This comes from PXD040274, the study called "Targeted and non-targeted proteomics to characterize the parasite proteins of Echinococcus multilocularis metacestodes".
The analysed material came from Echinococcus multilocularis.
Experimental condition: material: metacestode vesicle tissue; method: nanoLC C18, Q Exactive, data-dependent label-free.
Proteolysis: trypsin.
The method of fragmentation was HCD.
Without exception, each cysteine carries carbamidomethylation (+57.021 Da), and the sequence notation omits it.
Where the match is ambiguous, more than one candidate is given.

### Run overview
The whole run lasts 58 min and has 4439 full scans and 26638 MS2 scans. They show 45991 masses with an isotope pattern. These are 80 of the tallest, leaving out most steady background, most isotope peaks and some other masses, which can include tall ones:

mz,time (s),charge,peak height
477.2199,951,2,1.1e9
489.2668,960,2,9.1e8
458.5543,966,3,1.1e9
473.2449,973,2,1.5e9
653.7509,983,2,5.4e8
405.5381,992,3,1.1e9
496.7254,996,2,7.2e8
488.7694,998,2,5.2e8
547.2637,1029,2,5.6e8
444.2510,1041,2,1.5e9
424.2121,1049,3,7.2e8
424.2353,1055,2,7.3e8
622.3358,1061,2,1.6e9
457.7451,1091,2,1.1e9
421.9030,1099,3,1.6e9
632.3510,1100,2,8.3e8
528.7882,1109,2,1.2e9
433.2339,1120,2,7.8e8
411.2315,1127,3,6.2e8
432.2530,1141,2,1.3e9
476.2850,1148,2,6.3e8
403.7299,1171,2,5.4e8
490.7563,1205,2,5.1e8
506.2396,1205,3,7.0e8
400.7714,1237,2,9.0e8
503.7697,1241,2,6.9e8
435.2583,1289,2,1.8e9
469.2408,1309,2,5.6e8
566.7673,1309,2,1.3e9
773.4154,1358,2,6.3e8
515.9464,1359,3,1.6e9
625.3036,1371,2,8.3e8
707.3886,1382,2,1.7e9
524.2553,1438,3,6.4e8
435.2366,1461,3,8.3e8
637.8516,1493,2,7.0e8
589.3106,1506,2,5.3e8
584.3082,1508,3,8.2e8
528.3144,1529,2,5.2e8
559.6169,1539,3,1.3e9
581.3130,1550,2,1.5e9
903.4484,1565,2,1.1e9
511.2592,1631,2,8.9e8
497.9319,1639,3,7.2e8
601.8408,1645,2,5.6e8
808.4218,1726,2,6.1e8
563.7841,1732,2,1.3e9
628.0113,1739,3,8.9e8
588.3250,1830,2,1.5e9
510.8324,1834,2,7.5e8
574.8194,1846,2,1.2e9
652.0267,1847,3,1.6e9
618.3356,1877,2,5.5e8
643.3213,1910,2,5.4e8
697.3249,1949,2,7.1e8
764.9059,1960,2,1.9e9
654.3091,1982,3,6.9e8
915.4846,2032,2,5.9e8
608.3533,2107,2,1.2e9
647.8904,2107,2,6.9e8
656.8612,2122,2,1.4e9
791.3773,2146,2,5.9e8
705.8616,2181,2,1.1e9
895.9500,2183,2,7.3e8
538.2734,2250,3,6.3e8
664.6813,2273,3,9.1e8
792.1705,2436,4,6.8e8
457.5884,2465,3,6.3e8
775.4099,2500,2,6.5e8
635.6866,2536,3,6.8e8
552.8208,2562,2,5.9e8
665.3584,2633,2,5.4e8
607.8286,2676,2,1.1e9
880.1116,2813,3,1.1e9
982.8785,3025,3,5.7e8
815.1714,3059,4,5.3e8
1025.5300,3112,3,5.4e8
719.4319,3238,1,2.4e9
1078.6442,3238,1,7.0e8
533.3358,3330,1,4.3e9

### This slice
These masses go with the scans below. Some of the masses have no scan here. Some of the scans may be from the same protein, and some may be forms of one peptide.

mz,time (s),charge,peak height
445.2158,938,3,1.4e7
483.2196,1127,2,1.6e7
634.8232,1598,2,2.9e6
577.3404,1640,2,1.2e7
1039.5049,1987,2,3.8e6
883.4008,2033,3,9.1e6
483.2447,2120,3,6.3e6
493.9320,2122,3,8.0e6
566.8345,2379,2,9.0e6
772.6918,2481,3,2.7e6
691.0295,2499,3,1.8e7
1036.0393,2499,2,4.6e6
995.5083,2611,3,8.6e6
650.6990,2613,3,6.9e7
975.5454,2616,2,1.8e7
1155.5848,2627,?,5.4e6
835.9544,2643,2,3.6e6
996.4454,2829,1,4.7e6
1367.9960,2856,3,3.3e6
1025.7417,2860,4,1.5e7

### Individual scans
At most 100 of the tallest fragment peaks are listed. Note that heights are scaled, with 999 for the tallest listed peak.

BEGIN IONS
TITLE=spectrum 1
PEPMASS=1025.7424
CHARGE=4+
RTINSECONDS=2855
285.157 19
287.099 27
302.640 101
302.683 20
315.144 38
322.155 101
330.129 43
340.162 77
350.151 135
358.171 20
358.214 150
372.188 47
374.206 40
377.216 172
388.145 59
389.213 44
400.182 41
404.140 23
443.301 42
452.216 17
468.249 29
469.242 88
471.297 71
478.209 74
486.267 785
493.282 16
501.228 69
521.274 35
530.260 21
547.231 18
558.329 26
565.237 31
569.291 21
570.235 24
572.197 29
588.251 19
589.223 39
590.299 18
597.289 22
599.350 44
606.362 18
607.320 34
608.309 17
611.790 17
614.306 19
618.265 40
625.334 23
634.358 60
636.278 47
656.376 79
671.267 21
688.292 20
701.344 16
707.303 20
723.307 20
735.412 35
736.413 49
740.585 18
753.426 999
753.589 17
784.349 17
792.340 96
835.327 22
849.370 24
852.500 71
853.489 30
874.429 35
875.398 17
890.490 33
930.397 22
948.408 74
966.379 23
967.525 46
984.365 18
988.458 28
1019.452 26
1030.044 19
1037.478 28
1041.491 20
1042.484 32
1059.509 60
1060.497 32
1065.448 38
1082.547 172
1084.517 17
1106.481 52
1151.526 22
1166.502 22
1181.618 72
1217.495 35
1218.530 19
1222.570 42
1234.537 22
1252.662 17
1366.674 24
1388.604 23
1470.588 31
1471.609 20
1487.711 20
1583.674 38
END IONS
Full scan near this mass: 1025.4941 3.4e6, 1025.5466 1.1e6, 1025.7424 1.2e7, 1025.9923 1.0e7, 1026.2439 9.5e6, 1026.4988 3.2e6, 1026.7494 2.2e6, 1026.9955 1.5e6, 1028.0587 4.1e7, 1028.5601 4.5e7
Peak annotations: {"389.213": "y3", "486.267": "y4", "599.350": "y5", "656.376": "y6", "753.426": "y7", "377.216": "y7^2+", "852.500": "y8", "967.525": "y9", "1082.547": "y10", "1181.618": "y11", "1252.662": "y12", "1366.674": "y13", "350.151": "b2", "478.209": "b3", "565.237": "b4", "636.278": "b5", "723.307": "b6", "1470.588": "b13", "1583.674": "b14", "372.188": "y3-17", "469.242": "y4-17", "736.413": "y7-17", "547.231": "b4-18", "618.265": "b5-18", "966.379": "b8-18", "1065.448": "b9-18", "1166.502": "b10-18", "322.155": "a2", "285.157": "internal NAV", "287.099": "internal GDN", "315.144": "internal WQ", "330.129": "internal VDD", "340.162": "internal PNQ", "358.214": "internal PIF", "374.206": "internal IYP", "388.145": "internal TGDN", "400.182": "internal GDNL", "404.140": "internal SSND", "471.297": "internal PIFI", "521.274": "internal YPIF", "558.329": "internal PIFIS", "607.320": "internal PGLPNQ"}
Peptide matches: {"YWQSASCTVTGDNLIYPIFISSNDNAVDDVPGLPNQK picked at isotope +1": "highly likely, 95%"}
Protein: Delta-aminolevulinic acid dehydratase (EmuJ_000471300, A0A068XYG4)

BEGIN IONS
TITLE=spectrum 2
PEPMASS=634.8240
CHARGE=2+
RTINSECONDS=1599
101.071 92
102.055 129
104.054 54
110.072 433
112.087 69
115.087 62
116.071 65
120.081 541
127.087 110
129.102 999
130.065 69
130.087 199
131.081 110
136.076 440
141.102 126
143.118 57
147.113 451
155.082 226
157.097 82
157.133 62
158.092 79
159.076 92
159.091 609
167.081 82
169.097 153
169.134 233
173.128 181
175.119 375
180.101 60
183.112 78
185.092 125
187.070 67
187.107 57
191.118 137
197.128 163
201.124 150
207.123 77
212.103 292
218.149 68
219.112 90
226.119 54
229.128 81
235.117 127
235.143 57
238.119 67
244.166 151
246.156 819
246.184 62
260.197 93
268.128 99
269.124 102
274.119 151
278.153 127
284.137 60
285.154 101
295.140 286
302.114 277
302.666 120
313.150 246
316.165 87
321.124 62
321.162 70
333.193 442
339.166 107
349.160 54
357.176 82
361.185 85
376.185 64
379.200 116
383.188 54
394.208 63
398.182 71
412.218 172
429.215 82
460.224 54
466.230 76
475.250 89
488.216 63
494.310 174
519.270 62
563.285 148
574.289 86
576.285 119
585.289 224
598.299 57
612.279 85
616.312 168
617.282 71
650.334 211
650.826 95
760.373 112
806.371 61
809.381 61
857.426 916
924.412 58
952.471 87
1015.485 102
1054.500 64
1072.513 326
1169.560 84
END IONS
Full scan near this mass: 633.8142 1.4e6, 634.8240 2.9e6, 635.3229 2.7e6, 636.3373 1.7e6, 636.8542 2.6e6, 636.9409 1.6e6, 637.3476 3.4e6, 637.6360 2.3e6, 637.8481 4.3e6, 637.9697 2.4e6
Peak annotations: {"175.119": "y1", "246.156": "y2", "361.185": "y3", "574.289": "y5", "760.373": "y6", "857.426": "y7", "429.215": "y7^2+", "1015.485": "y9", "1072.513": "y10", "1169.560": "y11", "585.289": "y11^2+", "197.128": "b2", "412.218": "b5", "809.381": "b8", "158.092": "y1-17", "229.128": "y2-17", "1054.500": "y10-18", "576.285": "y11-18^2+", "394.208": "b5-18", "169.134": "a2", "212.103": "internal PGG", "313.150": "internal PGGT", "398.182": "internal PWN", "612.279": "internal PWNVD", "112.087": "imm R-17", "159.091": "imm W"}
Peptide matches: {"VPGGTPWNVDAR": "almost certain, 99%"}
Protein: SWI:SNF complex subunit SMARCC2 (EmuJ_001118700, A0A068YJG8)

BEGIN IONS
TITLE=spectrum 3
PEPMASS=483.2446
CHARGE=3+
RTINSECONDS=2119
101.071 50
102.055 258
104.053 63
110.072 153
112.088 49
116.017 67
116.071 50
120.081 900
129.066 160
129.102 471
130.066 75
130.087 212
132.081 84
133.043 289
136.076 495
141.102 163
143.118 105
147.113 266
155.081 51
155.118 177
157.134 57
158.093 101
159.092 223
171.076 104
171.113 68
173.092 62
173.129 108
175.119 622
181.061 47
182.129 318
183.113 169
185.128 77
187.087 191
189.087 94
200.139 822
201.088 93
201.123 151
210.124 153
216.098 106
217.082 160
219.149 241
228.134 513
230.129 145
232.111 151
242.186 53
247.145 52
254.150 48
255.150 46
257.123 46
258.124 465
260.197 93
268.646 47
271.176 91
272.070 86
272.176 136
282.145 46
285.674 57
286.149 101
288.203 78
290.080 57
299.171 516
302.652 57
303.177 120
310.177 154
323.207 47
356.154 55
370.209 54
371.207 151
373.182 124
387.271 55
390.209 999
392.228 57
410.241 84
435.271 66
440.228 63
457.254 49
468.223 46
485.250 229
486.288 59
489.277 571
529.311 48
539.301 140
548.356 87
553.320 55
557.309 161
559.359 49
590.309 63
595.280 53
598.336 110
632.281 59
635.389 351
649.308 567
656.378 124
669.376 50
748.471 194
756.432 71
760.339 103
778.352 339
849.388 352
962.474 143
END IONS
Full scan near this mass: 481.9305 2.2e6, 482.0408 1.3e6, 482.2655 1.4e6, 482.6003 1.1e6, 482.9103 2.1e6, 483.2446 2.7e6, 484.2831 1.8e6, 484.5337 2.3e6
Peak annotations: {"175.119": "y1", "303.177": "y2", "390.209": "y3", "489.277": "y4", "649.308": "y5", "778.352": "y6", "849.388": "y7", "962.474": "y8", "228.134": "b2", "299.171": "b3", "485.250": "b4", "598.336": "b5", "669.376": "b6", "158.093": "y1-17", "286.149": "y2-17", "373.182": "y3-17", "632.281": "y5-17", "760.339": "y6-18", "210.124": "b2-18", "282.145": "b3-17", "468.223": "b4-17", "200.139": "a2", "271.176": "a3", "457.254": "a4", "157.134": "internal IA-28", "173.092": "internal AE-28", "185.128": "internal IA", "201.088": "internal AE", "216.098": "internal SQ", "230.129": "internal AW-28", "258.124": "internal AW", "272.070": "internal EC-18", "290.080": "internal EC", "371.207": "internal IAW", "101.071": "imm Q", "102.055": "imm E", "112.088": "imm R-17", "133.043": "imm C(cam)", "159.092": "imm W"}
Peptide matches: {"NIAWIAECVSQR picked at isotope +1": "almost certain, 99%"}
Protein: V-type proton ATPase subunit (A0A068Y951)

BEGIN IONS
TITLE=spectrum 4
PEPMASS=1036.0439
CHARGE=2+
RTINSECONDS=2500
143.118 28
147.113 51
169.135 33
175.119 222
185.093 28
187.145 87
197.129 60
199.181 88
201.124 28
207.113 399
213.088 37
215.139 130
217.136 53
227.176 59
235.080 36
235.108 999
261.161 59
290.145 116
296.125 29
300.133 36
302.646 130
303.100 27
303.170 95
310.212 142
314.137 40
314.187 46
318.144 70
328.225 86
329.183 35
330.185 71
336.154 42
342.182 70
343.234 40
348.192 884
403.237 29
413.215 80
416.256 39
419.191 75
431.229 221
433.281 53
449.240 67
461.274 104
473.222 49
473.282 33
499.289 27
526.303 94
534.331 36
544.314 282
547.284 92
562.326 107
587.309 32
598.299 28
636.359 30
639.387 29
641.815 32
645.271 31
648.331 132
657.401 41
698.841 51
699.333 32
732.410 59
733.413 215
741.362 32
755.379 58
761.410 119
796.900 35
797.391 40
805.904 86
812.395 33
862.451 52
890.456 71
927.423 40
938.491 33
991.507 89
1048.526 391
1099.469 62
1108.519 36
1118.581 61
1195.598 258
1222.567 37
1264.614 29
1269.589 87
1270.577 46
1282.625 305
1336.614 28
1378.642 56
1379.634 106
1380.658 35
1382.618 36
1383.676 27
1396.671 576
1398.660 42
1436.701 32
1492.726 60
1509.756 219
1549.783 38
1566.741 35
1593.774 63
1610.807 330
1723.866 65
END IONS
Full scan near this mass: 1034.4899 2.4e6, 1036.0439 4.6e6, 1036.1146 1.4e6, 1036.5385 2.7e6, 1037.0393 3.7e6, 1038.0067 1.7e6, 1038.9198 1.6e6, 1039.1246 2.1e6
Peak annotations: {"175.119": "y1", "290.145": "y2", "419.191": "y3", "547.284": "y4", "648.331": "y5", "761.410": "y6", "890.456": "y7", "991.507": "y8", "1048.526": "y9", "1195.598": "y10", "598.299": "y10^2+", "1282.625": "y11", "641.815": "y11^2+", "1396.671": "y12", "698.841": "y12^2+", "1509.756": "y13", "755.379": "y13^2+", "1610.807": "y14", "805.904": "y14^2+", "1723.866": "y15", "862.451": "y15^2+", "235.108": "b2", "348.192": "b3", "461.274": "b4", "562.326": "b5", "1264.614": "y11-18", "1378.642": "y12-18", "1379.634": "y12-17", "1492.726": "y13-17", "1593.774": "y14-17", "796.900": "y14-18^2+", "797.391": "y14-17^2+", "330.185": "b3-18", "544.314": "b5-18", "657.401": "b6-18", "207.113": "a2", "433.281": "a4", "534.331": "a5", "187.145": "internal IT-28", "197.129": "internal IT-18", "199.181": "internal LI-28", "215.139": "internal IT", "227.176": "internal LI", "261.161": "internal FL", "310.212": "internal LIT-18", "328.225": "internal LIT", "329.183": "internal TIN", "343.234": "internal LTK"}
Peptide matches: {"SFLITINSFGTELTKEDR": "almost certain, 99%"}
Protein: V-type proton ATPase subunit (A0A068Y951)

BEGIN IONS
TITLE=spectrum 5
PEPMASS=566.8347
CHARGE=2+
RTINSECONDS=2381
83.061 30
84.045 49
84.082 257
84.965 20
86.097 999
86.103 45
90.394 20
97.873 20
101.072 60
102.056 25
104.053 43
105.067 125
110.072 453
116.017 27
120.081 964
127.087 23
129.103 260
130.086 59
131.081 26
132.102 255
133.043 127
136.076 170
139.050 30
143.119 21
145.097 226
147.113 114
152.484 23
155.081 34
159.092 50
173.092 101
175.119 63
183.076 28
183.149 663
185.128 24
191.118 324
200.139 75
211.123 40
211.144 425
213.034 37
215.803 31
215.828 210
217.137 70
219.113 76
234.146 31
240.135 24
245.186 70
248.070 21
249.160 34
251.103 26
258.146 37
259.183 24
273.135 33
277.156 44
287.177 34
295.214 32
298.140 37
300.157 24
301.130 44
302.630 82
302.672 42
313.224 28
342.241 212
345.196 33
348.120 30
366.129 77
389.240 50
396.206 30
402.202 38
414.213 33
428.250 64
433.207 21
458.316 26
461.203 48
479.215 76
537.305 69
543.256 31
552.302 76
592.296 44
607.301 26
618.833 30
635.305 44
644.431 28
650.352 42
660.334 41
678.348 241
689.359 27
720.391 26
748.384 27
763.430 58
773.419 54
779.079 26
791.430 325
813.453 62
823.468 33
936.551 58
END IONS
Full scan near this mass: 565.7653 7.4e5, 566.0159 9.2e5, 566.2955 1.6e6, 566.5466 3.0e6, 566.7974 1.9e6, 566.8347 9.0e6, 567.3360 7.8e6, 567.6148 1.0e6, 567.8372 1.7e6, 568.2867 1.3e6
Peak annotations: {"132.102": "y1", "245.186": "y2", "342.241": "y3", "200.139": "b2", "313.224": "b3", "428.250": "b4", "258.146": "b5^2+", "678.348": "b6", "791.430": "b7", "295.214": "b3-18", "660.334": "b6-18", "773.419": "b7-18", "650.352": "a6", "763.430": "a7", "348.120": "internal DSY-18", "366.129": "internal DSY", "479.215": "internal IDSY", "84.082": "imm K-17", "86.097": "imm L/I", "136.076": "imm Y"}
Peptide matches: {"AKIDSYIPIL": "almost certain, 99%"}
Protein: V-type proton ATPase subunit (A0A068Y951)

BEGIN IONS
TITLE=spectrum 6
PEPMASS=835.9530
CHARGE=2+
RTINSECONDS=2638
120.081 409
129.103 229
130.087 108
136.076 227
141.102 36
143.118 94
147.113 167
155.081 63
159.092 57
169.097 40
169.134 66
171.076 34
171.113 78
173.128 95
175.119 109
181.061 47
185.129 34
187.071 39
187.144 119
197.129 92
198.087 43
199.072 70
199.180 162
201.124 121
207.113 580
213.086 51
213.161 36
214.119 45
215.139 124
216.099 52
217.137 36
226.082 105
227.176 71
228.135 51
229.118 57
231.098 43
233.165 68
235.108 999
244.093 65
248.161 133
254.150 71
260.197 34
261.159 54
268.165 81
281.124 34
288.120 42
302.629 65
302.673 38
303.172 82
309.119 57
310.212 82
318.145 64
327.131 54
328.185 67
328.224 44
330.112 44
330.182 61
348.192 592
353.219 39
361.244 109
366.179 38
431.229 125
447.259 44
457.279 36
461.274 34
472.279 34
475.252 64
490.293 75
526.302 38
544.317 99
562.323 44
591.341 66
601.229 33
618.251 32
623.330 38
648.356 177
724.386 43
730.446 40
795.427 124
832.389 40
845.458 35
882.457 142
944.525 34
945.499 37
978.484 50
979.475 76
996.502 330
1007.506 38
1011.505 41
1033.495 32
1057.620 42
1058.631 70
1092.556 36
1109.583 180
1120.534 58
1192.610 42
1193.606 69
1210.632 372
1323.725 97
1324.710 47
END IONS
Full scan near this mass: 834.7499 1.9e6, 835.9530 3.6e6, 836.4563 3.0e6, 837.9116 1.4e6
Compared with scan 4, the neutral mass is about 400.18 Da lighter. Shared peaks include scan 4's b2, b3, b4 and b5. Moved by the same mass: that scan's y9 to 648.356 (y6 here), y10 to 795.427 (y7 here), y11 to 882.457 (y8 here), y12 to 996.502 (y9 here), y13 to 1109.583 (y10 here).
Peak annotations: {"147.113": "y1", "248.161": "y2", "361.244": "y3", "591.341": "y5", "648.356": "y6", "795.427": "y7", "882.457": "y8", "996.502": "y9", "1109.583": "y10", "1210.632": "y11", "1323.725": "y12", "235.108": "b2", "348.192": "b3", "461.274": "b4", "562.323": "b5", "129.103": "y1-18", "130.087": "y1-17", "472.279": "y4-18", "978.484": "y9-18", "979.475": "y9-17", "1092.556": "y10-17", "1193.606": "y11-17", "330.182": "b3-18", "544.317": "b5-18", "207.113": "a2", "187.144": "internal IT-28", "197.129": "internal IT-18", "199.180": "internal LI-28", "213.086": "internal TE-18", "215.139": "internal IT", "227.176": "internal LI", "228.135": "internal IN", "231.098": "internal TE", "233.165": "internal FL-28", "261.159": "internal FL", "288.120": "internal GTE", "310.212": "internal LIT-18", "328.224": "internal LIT", "120.081": "imm F"}
Peptide matches: {"SFLITINSFGTELTK": "almost certain, 99%"}
Protein: V-type proton ATPase subunit (A0A068Y951)

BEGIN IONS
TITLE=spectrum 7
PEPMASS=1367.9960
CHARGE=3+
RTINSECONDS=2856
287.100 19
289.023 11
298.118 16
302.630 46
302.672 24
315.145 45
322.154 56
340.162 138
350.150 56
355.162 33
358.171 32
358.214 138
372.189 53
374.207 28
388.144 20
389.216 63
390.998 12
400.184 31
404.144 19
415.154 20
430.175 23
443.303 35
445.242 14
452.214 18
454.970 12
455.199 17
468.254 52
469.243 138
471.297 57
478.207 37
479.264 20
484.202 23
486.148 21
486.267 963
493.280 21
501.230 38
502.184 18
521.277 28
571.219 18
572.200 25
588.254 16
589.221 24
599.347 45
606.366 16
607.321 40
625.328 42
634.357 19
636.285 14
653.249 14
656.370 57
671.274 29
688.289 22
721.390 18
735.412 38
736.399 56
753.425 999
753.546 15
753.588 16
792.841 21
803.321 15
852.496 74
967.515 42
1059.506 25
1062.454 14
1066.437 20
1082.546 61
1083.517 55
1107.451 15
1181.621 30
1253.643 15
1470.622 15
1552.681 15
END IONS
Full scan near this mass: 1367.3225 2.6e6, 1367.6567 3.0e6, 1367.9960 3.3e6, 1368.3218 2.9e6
Peak annotations: {"389.216": "y3", "486.267": "y4", "599.347": "y5", "656.370": "y6", "753.425": "y7", "852.496": "y8", "967.515": "y9", "1082.546": "y10", "1181.621": "y11", "350.150": "b2", "478.207": "b3", "636.285": "b5", "1470.622": "b13", "372.189": "y3-17", "468.254": "y4-18", "469.243": "y4-17", "736.399": "y7-17", "1066.437": "b9-17", "322.154": "a2", "287.100": "internal GDN", "315.145": "internal WQ", "340.162": "internal PNQ", "358.214": "internal PIF", "374.207": "internal IYP", "388.144": "internal TGDN", "400.184": "internal GDNL", "404.144": "internal SSND", "415.154": "internal NDNA", "471.297": "internal PIFI", "479.264": "internal PGLPN", "521.277": "internal YPIF", "607.321": "internal PGLPNQ"}
Peptide matches: {"YWQSASCTVTGDNLIYPIFISSNDNAVDDVPGLPNQK picked at isotope +3": "more likely than not, 75%", "YWQSASCTVTGDN(deam)LIYPIFISSNDNAVDDVPGLPNQK picked at isotope +2": "less likely, 5%"}
A deamidated peptide is hard to tell from a heavier isotope of the unmodified one.
Protein: Delta-aminolevulinic acid dehydratase (EmuJ_000471300, A0A068XYG4), if the peptide is right

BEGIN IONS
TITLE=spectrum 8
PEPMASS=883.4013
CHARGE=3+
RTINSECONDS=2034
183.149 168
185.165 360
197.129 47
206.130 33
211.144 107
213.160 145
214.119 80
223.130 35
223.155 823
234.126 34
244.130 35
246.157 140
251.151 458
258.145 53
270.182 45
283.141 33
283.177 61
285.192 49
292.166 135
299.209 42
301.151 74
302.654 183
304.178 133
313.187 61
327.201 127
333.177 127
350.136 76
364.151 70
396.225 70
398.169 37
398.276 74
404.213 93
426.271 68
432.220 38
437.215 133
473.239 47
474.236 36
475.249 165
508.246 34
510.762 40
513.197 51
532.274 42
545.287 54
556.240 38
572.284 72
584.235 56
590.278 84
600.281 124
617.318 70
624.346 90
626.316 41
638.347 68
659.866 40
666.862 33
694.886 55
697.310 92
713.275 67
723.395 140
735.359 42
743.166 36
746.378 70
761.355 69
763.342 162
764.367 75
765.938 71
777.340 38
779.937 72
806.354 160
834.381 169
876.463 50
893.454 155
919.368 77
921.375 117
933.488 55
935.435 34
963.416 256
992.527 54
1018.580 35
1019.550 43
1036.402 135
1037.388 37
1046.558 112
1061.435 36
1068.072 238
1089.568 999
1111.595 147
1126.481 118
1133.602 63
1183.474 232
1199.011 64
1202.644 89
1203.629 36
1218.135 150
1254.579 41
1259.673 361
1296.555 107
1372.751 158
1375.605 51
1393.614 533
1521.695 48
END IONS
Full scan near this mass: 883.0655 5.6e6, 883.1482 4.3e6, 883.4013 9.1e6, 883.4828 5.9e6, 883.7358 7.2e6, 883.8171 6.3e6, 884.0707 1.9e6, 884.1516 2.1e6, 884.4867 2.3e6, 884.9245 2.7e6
Peak annotations: {"333.177": "y3", "404.213": "y4", "475.249": "y5", "590.278": "y6", "806.354": "y8", "921.375": "y9", "1036.402": "y10", "1183.474": "y11", "1296.555": "y12", "1393.614": "y13", "697.310": "y13^2+", "1521.695": "y14", "761.355": "y14^2+", "1199.011": "y21^2+", "251.151": "b2", "437.215": "b4", "600.281": "b5", "763.342": "b6", "834.381": "b7", "963.416": "b8", "1126.481": "b9", "1254.579": "b10", "258.145": "y2-18", "1375.605": "y13-18", "304.178": "b3-18", "223.155": "a2", "572.284": "a5", "350.136": "internal ADY", "364.151": "internal YAE", "398.169": "internal YYA", "473.239": "internal PLFD", "513.197": "internal ADYY"}
Peptide matches: {"HIADYYAEYKPLFDDSEDAAGEK picked at isotope +1": "almost certain, 99%"}
Protein: V-type proton ATPase subunit (A0A068Y951)

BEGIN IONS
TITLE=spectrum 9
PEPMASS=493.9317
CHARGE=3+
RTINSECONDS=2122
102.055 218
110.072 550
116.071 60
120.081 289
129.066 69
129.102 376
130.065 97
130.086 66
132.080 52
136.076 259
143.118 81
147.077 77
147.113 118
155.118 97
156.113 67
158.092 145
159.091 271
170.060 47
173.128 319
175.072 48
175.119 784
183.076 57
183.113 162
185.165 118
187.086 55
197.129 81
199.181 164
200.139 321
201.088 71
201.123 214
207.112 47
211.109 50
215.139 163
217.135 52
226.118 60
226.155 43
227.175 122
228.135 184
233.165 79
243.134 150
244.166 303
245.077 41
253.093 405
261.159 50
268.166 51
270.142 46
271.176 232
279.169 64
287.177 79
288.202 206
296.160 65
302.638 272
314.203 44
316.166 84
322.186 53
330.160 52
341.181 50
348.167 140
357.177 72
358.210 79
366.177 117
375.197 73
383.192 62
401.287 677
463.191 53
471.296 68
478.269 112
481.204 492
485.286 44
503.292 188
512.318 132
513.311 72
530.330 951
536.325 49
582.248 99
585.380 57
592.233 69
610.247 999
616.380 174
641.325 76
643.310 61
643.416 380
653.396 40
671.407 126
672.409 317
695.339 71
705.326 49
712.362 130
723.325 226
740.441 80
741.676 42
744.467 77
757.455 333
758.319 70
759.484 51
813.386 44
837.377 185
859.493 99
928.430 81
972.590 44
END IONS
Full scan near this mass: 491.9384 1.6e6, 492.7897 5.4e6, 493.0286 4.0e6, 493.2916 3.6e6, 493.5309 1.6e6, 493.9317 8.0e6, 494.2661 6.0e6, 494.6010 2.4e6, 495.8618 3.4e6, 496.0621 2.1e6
Peak annotations: {"175.119": "y1", "288.202": "y2", "401.287": "y3", "530.330": "y4", "643.416": "y5", "757.455": "y6", "253.093": "b2", "366.177": "b3", "481.204": "b4", "610.247": "b5", "723.325": "b6", "837.377": "b7", "158.092": "y1-17", "271.176": "y2-17", "512.318": "y4-18", "348.167": "b3-18", "463.191": "b4-18", "592.233": "b5-18", "705.326": "b6-18", "582.248": "a5", "695.339": "a6", "199.181": "internal II-28", "200.139": "internal LN-28", "215.139": "internal EL-28", "227.175": "internal II", "228.135": "internal LN", "243.134": "internal EL", "245.077": "internal DE", "357.177": "internal ELN", "102.055": "imm E", "110.072": "imm H"}
Peptide matches: {"HDLDELNIEIIR": "almost certain, 99%"}
Protein: V-type proton ATPase subunit (A0A068Y951)

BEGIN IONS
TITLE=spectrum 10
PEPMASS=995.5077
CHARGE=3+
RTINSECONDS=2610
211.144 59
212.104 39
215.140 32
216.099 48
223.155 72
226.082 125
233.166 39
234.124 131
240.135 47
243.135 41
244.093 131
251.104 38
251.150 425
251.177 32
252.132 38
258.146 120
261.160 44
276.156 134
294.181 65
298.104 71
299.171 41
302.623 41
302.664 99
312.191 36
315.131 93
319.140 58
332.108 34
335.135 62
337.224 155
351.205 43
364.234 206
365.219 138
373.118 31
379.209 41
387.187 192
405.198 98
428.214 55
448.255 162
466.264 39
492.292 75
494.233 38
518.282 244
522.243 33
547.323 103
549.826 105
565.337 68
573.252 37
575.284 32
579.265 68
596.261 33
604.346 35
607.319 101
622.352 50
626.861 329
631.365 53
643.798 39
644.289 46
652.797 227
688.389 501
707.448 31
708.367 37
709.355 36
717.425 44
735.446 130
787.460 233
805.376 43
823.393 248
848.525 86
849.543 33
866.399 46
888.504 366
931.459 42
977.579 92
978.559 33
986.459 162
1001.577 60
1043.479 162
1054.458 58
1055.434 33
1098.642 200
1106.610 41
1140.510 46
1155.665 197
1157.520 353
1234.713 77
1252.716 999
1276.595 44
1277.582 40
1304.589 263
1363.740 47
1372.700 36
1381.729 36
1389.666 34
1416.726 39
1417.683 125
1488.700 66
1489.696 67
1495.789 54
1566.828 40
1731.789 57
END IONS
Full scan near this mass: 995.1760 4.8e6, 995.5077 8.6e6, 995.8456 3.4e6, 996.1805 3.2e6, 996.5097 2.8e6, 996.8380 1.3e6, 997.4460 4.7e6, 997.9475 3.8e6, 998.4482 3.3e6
Peak annotations: {"276.156": "y2", "405.198": "y3", "518.282": "y4", "631.365": "y5", "688.389": "y6", "787.460": "y7", "888.504": "y8", "1001.577": "y9", "1098.642": "y10", "549.826": "y10^2+", "1155.665": "y11", "1252.716": "y12", "626.861": "y12^2+", "1495.789": "y14", "1566.828": "y15", "251.150": "b2", "364.234": "b3", "492.292": "b4", "607.319": "b5", "708.367": "b6", "823.393": "b7", "986.459": "b8", "1043.479": "b9", "522.243": "b9^2+", "1157.520": "b10", "579.265": "b10^2+", "1304.589": "b11", "652.797": "b11^2+", "1417.683": "b12", "1488.700": "b13", "1731.789": "b15", "866.399": "b15^2+", "258.146": "y2-18", "387.187": "y3-18", "1234.713": "y12-18", "1363.740": "y13-18", "805.376": "b7-18", "643.798": "b11-18^2+", "644.289": "b11-17^2+", "223.155": "a2", "1276.595": "a11", "211.144": "internal PL", "215.140": "internal LT", "216.099": "internal QD-28", "233.166": "internal FL-28", "243.135": "internal IE", "244.093": "internal QD", "252.132": "internal PGP", "261.160": "internal FL", "294.181": "internal PLT-18", "299.171": "internal LAN", "312.191": "internal PLT", "315.131": "internal ANE", "319.140": "internal GNF", "332.108": "internal DTD", "335.135": "internal YGN", "365.219": "internal PGPL", "379.209": "internal HLQ", "428.214": "internal LANE", "466.264": "internal PGPLT", "494.233": "internal HLQD", "565.337": "internal PGPLTV", "1489.696": "b13 isotope"}
Peptide matches: {"LHLQDTDYGNFLANEPGPLTVGIIEEK picked at isotope +1": "almost certain, 99%"}
Protein: V-type proton ATPase subunit (A0A068Y951)

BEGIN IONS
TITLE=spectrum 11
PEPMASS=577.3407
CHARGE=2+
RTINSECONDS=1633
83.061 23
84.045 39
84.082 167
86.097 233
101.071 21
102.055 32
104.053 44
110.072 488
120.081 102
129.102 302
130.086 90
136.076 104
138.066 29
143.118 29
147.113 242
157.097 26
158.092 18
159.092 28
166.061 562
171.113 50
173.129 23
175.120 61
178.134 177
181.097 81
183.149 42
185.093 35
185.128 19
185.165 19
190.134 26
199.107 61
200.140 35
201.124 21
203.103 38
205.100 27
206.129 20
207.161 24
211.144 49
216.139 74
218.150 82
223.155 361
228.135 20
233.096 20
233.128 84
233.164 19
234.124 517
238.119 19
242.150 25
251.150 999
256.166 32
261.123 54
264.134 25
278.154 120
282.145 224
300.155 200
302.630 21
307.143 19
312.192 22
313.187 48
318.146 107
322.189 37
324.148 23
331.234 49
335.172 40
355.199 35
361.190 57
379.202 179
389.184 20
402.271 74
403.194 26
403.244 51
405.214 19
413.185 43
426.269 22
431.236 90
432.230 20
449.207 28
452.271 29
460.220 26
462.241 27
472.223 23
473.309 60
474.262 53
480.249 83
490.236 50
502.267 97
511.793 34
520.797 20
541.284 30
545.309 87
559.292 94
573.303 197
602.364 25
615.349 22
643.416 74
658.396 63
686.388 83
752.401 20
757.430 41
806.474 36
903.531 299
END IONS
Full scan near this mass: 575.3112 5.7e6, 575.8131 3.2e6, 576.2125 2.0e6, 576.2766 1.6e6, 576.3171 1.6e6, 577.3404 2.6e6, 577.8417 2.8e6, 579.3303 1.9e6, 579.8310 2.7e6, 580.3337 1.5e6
Peak annotations: {"147.113": "y1", "218.150": "y2", "331.234": "y3", "402.271": "y4", "473.309": "y5", "643.416": "y7", "806.474": "y8", "903.531": "y9", "452.271": "y9^2+", "520.797": "y10^2+", "251.150": "b2", "752.401": "b7", "129.102": "y1-18", "130.086": "y1-17", "200.140": "y2-18", "201.124": "y2-17", "223.155": "a2", "242.150": "internal GLA", "256.166": "internal LAA", "313.187": "internal GLAA", "318.146": "internal PYG", "405.214": "internal YGLA", "502.267": "internal PYGLA", "573.303": "internal PYGLAA", "84.082": "imm K-17", "86.097": "imm L/I", "110.072": "imm H", "136.076": "imm Y"}
Peptide matches: {"LHPYGLAALAK": "almost certain, 99%"}
Protein: V-type proton ATPase subunit (A0A068Y951)

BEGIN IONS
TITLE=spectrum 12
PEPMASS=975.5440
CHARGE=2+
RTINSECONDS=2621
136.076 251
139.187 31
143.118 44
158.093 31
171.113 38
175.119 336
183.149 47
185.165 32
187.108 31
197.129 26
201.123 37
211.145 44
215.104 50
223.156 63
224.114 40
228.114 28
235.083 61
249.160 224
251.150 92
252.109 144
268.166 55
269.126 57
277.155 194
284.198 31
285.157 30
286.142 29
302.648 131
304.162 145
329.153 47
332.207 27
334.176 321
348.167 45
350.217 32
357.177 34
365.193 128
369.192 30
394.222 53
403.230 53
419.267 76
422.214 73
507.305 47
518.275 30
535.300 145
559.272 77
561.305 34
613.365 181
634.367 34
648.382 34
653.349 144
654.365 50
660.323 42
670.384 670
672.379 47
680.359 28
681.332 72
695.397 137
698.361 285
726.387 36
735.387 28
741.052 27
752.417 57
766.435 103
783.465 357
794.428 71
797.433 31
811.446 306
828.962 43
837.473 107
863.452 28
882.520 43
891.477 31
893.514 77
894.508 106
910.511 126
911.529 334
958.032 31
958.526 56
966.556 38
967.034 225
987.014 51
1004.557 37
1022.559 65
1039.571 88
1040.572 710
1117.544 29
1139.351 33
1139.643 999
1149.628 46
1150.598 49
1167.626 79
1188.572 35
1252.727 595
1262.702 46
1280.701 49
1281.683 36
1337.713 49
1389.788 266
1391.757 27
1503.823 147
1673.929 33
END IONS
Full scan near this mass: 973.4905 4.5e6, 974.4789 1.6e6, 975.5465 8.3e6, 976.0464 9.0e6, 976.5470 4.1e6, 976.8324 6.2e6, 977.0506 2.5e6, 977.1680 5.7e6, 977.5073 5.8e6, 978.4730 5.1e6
Peak annotations: {"175.119": "y1", "304.162": "y2", "403.230": "y3", "613.365": "y5", "670.384": "y6", "783.465": "y7", "911.529": "y8", "1040.572": "y9", "1139.643": "y10", "1252.727": "y11", "1389.788": "y12", "695.397": "y12^2+", "1503.823": "y13", "752.417": "y13^2+", "1673.929": "y15", "837.473": "y15^2+", "277.155": "b2", "334.176": "b3", "561.305": "b5", "698.361": "b6", "811.446": "b7", "910.511": "b8", "1039.571": "b9", "1167.626": "b10", "1280.701": "b11", "1337.713": "b12", "158.093": "y1-17", "766.435": "y7-17", "893.514": "y8-18", "894.508": "y8-17", "1022.559": "y9-18", "828.962": "y15-17^2+", "680.359": "b6-18", "681.332": "b6-17", "794.428": "b7-17", "1150.598": "b10-17", "1262.702": "b11-18", "249.160": "a2", "882.520": "a8", "967.034": "parent-17^2+", "143.118": "internal LG-28", "171.113": "internal LG", "183.149": "internal PL-28", "211.145": "internal PL", "223.156": "internal HL-28", "224.114": "internal NH-28", "251.150": "internal HL", "252.109": "internal NH", "268.166": "internal LGP", "284.198": "internal LGL", "285.157": "internal GLN", "350.217": "internal HLV", "357.177": "internal VEQ", "365.193": "internal LNH", "422.214": "internal GLNH", "136.076": "imm Y"}
Peptide matches: {"YLGLNHLVEQLGPLVER": "almost certain, 99%"}
Protein: Delta-aminolevulinic acid dehydratase (EmuJ_000471300, A0A068XYG4)

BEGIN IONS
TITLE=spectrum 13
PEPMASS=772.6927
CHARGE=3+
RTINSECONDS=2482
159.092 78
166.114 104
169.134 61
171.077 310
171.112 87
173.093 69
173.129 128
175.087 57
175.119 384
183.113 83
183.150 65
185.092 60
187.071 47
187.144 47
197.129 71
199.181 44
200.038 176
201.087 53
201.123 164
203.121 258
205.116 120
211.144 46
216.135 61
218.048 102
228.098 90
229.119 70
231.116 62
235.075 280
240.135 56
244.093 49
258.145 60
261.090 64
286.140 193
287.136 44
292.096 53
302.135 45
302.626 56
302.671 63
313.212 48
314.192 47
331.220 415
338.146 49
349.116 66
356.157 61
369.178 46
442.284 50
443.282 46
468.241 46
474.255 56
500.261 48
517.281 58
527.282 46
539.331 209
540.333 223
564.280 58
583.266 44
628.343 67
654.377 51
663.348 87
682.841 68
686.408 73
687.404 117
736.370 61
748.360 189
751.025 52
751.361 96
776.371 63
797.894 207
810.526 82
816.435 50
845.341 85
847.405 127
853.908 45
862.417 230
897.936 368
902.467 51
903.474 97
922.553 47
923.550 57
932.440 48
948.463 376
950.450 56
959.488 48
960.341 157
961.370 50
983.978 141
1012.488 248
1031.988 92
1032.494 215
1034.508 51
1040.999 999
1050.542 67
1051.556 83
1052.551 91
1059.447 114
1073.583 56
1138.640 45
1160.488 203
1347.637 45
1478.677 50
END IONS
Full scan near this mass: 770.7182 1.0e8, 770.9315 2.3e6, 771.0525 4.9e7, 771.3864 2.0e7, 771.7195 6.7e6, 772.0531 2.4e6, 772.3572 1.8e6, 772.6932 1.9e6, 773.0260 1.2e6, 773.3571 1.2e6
Peak annotations: {"175.119": "y1", "331.220": "y2", "166.114": "y2^2+", "517.281": "y4", "682.841": "y11^2+", "748.360": "y12^2+", "797.894": "y13^2+", "862.417": "y14^2+", "897.936": "y15^2+", "948.463": "y16^2+", "983.978": "y17^2+", "1012.488": "y18^2+", "1040.999": "y19^2+", "235.075": "b2", "292.096": "b3", "349.116": "b4", "313.212": "y2-18", "314.192": "y2-17", "500.261": "y4-17", "776.371": "y6-17", "847.405": "y7-17", "1073.583": "y9-17", "1347.637": "y11-17", "1478.677": "y12-17", "853.908": "y14-17^2+", "1031.988": "y19-18^2+", "1032.494": "y19-17^2+", "171.077": "b2-64", "228.098": "b3-64", "356.157": "b5-64", "751.025": "parent-64^3+", "173.093": "internal AT", "187.071": "internal AD", "201.087": "internal AE", "201.123": "internal EV-28", "203.121": "internal VM-28", "229.119": "internal EV", "231.116": "internal VM", "287.136": "internal GGAT", "302.135": "internal TAE", "751.361": "parent-64^3+ isotope"}
Peptide matches: {"SM(ox)GGATAEVMCNLLAFEADRR picked at isotope +1": "almost certain, 99%"}
Protein: V-type proton ATPase subunit (A0A068Y951)

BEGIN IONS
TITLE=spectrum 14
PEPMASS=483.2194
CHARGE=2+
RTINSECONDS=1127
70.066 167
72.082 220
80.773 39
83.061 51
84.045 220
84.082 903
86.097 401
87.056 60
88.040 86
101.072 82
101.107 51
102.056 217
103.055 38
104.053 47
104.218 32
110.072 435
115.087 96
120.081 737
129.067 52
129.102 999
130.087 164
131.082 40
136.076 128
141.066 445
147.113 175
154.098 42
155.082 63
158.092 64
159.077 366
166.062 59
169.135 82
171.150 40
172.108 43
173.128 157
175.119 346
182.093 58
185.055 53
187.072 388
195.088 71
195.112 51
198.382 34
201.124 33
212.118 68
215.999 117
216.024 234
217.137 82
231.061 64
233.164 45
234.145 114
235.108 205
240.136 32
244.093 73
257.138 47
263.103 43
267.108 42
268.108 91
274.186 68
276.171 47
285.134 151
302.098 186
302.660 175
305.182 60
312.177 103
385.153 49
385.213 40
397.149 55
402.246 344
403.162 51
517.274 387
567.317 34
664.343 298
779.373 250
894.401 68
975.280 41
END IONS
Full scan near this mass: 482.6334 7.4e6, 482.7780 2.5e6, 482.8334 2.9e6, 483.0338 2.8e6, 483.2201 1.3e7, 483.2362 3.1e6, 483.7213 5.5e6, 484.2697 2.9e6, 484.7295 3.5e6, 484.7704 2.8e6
Peak annotations: {"175.119": "y1", "274.186": "y2", "402.246": "y3", "517.274": "y4", "664.343": "y5", "779.373": "y6", "894.401": "y7", "187.072": "b2", "302.098": "b3", "158.092": "y1-17", "159.077": "a2", "72.082": "imm V", "84.045": "imm Q-17", "88.040": "imm D", "101.072": "imm Q", "120.081": "imm F"}
Peptide matches: {"ADDFDQVR": "almost certain, 99%"}
Protein: V-type proton ATPase subunit (A0A068Y951)

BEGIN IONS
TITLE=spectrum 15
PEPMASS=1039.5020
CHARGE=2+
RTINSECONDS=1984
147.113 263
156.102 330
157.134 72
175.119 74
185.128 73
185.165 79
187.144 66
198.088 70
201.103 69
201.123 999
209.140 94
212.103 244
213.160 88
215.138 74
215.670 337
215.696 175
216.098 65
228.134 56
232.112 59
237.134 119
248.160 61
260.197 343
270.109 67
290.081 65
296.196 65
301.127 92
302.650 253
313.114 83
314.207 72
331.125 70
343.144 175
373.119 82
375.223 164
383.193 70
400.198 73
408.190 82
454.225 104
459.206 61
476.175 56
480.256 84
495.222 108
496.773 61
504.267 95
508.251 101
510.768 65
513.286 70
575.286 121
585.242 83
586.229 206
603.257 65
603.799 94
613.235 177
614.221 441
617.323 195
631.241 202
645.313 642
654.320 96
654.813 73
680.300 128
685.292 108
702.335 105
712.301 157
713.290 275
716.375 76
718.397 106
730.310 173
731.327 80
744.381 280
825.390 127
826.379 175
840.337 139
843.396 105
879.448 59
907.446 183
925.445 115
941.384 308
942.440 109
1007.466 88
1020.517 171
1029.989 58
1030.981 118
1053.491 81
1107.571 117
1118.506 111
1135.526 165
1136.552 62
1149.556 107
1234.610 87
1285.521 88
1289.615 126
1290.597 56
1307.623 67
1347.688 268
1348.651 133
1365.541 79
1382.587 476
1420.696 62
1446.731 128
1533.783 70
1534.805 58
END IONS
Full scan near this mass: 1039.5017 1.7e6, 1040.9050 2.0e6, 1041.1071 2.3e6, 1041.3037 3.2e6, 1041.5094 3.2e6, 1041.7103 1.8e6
Peak annotations: {"147.113": "y1", "260.197": "y2", "375.223": "y3", "504.267": "y4", "718.397": "y6", "1007.466": "y8", "1135.526": "y9", "1234.610": "y10", "1347.688": "y11", "1446.731": "y12", "216.098": "b2", "331.125": "b3", "631.241": "b5", "730.310": "b6", "843.396": "b7", "680.300": "b11^2+", "1118.506": "y9-17", "198.088": "b2-18", "313.114": "b3-18", "476.175": "b4-18", "613.235": "b5-18", "614.221": "b5-17", "712.301": "b6-18", "713.290": "b6-17", "825.390": "b7-18", "826.379": "b7-17", "925.445": "b8-17", "1053.491": "b9-17", "1029.989": "parent-18^2+", "400.198": "internal YHV", "459.206": "internal TLED"}
Peptide matches: {"QSDYHVLVQCETLEDLK picked at isotope +1": "almost certain, 99%"}
Protein: V-type proton ATPase subunit (A0A068Y951)

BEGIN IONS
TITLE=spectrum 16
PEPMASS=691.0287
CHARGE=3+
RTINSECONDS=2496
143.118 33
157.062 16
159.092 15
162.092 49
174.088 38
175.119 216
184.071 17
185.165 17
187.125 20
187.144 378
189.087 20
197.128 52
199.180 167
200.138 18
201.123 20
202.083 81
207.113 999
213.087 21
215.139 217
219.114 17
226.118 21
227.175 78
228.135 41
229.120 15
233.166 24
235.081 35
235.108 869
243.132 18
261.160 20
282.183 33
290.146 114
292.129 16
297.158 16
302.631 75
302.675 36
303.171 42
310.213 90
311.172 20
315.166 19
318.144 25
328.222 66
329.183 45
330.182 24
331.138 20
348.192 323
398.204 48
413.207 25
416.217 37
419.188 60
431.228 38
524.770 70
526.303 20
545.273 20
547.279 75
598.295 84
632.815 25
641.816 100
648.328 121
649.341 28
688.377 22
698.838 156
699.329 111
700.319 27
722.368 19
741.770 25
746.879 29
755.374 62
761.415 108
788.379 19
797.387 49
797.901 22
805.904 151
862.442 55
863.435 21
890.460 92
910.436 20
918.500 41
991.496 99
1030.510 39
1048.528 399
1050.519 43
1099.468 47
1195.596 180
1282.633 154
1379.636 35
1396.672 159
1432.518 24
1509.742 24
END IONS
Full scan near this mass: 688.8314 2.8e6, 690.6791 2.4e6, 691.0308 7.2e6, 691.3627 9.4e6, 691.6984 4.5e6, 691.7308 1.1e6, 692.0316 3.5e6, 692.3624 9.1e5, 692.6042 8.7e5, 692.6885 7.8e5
Same neutral mass as scan 4, in a different charge state and at about the same time. Shared peaks include scan 4's y11, y11^2+, y12, y12^2+, y13, y13^2+, y14^2+ and y15^2+.
Peak annotations: {"175.119": "y1", "290.146": "y2", "419.188": "y3", "547.279": "y4", "648.328": "y5", "761.415": "y6", "890.460": "y7", "991.496": "y8", "1048.528": "y9", "524.770": "y9^2+", "1195.596": "y10", "598.295": "y10^2+", "1282.633": "y11", "641.816": "y11^2+", "1396.672": "y12", "698.838": "y12^2+", "1509.742": "y13", "755.374": "y13^2+", "805.904": "y14^2+", "862.442": "y15^2+", "235.108": "b2", "348.192": "b3", "1030.510": "y9-18", "632.815": "y11-18^2+", "1379.636": "y12-17", "746.879": "y13-17^2+", "797.387": "y14-17^2+", "330.182": "b3-18", "207.113": "a2", "174.088": "internal NS-28", "184.071": "internal NS-18", "187.144": "internal IT-28", "197.128": "internal IT-18", "199.180": "internal LI-28", "200.138": "internal IN-28", "202.083": "internal NS", "215.139": "internal IT", "227.175": "internal LI", "228.135": "internal IN", "233.166": "internal FL-28", "243.132": "internal EL", "261.160": "internal FL", "292.129": "internal SFG", "297.158": "internal INS-18", "310.213": "internal LIT-18", "311.172": "internal TIN-18", "315.166": "internal INS", "328.222": "internal LIT", "329.183": "internal TIN", "416.217": "internal TINS"}
Peptide matches: {"SFLITINSFGTELTKEDR": "almost certain, 99%"}
Protein: V-type proton ATPase subunit (A0A068Y951)

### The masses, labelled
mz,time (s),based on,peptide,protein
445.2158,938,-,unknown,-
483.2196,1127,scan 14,ADDFDQVR,V-type proton ATPase subunit (A0A068Y951)
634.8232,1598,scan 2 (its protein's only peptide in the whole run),VPGGTPWNVDAR,SWI:SNF complex subunit SMARCC2 (A0A068YJG8) (rests on one peptide)
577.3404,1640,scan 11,LHPYGLAALAK,V-type proton ATPase subunit (A0A068Y951)
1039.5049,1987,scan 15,QSDYHVLVQCETLEDLK picked at isotope +1,V-type proton ATPase subunit (A0A068Y951)
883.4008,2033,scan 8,HIADYYAEYKPLFDDSEDAAGEK picked at isotope +1,V-type proton ATPase subunit (A0A068Y951)
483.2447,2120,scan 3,NIAWIAECVSQR picked at isotope +1,V-type proton ATPase subunit (A0A068Y951)
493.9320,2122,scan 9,HDLDELNIEIIR,V-type proton ATPase subunit (A0A068Y951)
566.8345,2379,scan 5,AKIDSYIPIL,V-type proton ATPase subunit (A0A068Y951)
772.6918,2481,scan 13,SM(ox)GGATAEVMCNLLAFEADRR picked at isotope +1,V-type proton ATPase subunit (A0A068Y951)
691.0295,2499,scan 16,SFLITINSFGTELTKEDR,V-type proton ATPase subunit (A0A068Y951)
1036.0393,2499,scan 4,SFLITINSFGTELTKEDR,V-type proton ATPase subunit (A0A068Y951)
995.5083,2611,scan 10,LHLQDTDYGNFLANEPGPLTVGIIEEK picked at isotope +1,V-type proton ATPase subunit (A0A068Y951)
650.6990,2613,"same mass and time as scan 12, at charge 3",YLGLNHLVEQLGPLVER,Delta-aminolevulinic acid dehydratase (A0A068XYG4)
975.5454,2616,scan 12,YLGLNHLVEQLGPLVER,Delta-aminolevulinic acid dehydratase (A0A068XYG4)
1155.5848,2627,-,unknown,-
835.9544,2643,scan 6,SFLITINSFGTELTK,V-type proton ATPase subunit (A0A068Y951)
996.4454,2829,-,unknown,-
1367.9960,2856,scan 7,YWQSASCTVTGDNLIYPIFISSNDNAVDDVPGLPNQK picked at isotope +3 (uncertain),"Delta-aminolevulinic acid dehydratase (A0A068XYG4), if the peptide is right"
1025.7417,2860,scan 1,YWQSASCTVTGDNLIYPIFISSNDNAVDDVPGLPNQK picked at isotope +1,Delta-aminolevulinic acid dehydratase (A0A068XYG4)

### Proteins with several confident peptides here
- Scans 1 and 12: 2 peptides of Delta-aminolevulinic acid dehydratase (EmuJ_000471300, A0A068XYG4). These scans cover residues 49-102 of its 364 residues. Scan 7 may belong here too.
- Scans 3, 4, 5, 6, 8, 9, 10, 11, 13, 14, 15 and 16: 11 peptides of V-type proton ATPase subunit (A0A068Y951). These scans cover residues 33-76, 174-185, 202-240, 250-291, 331-342 and 345-354 of its 354 residues.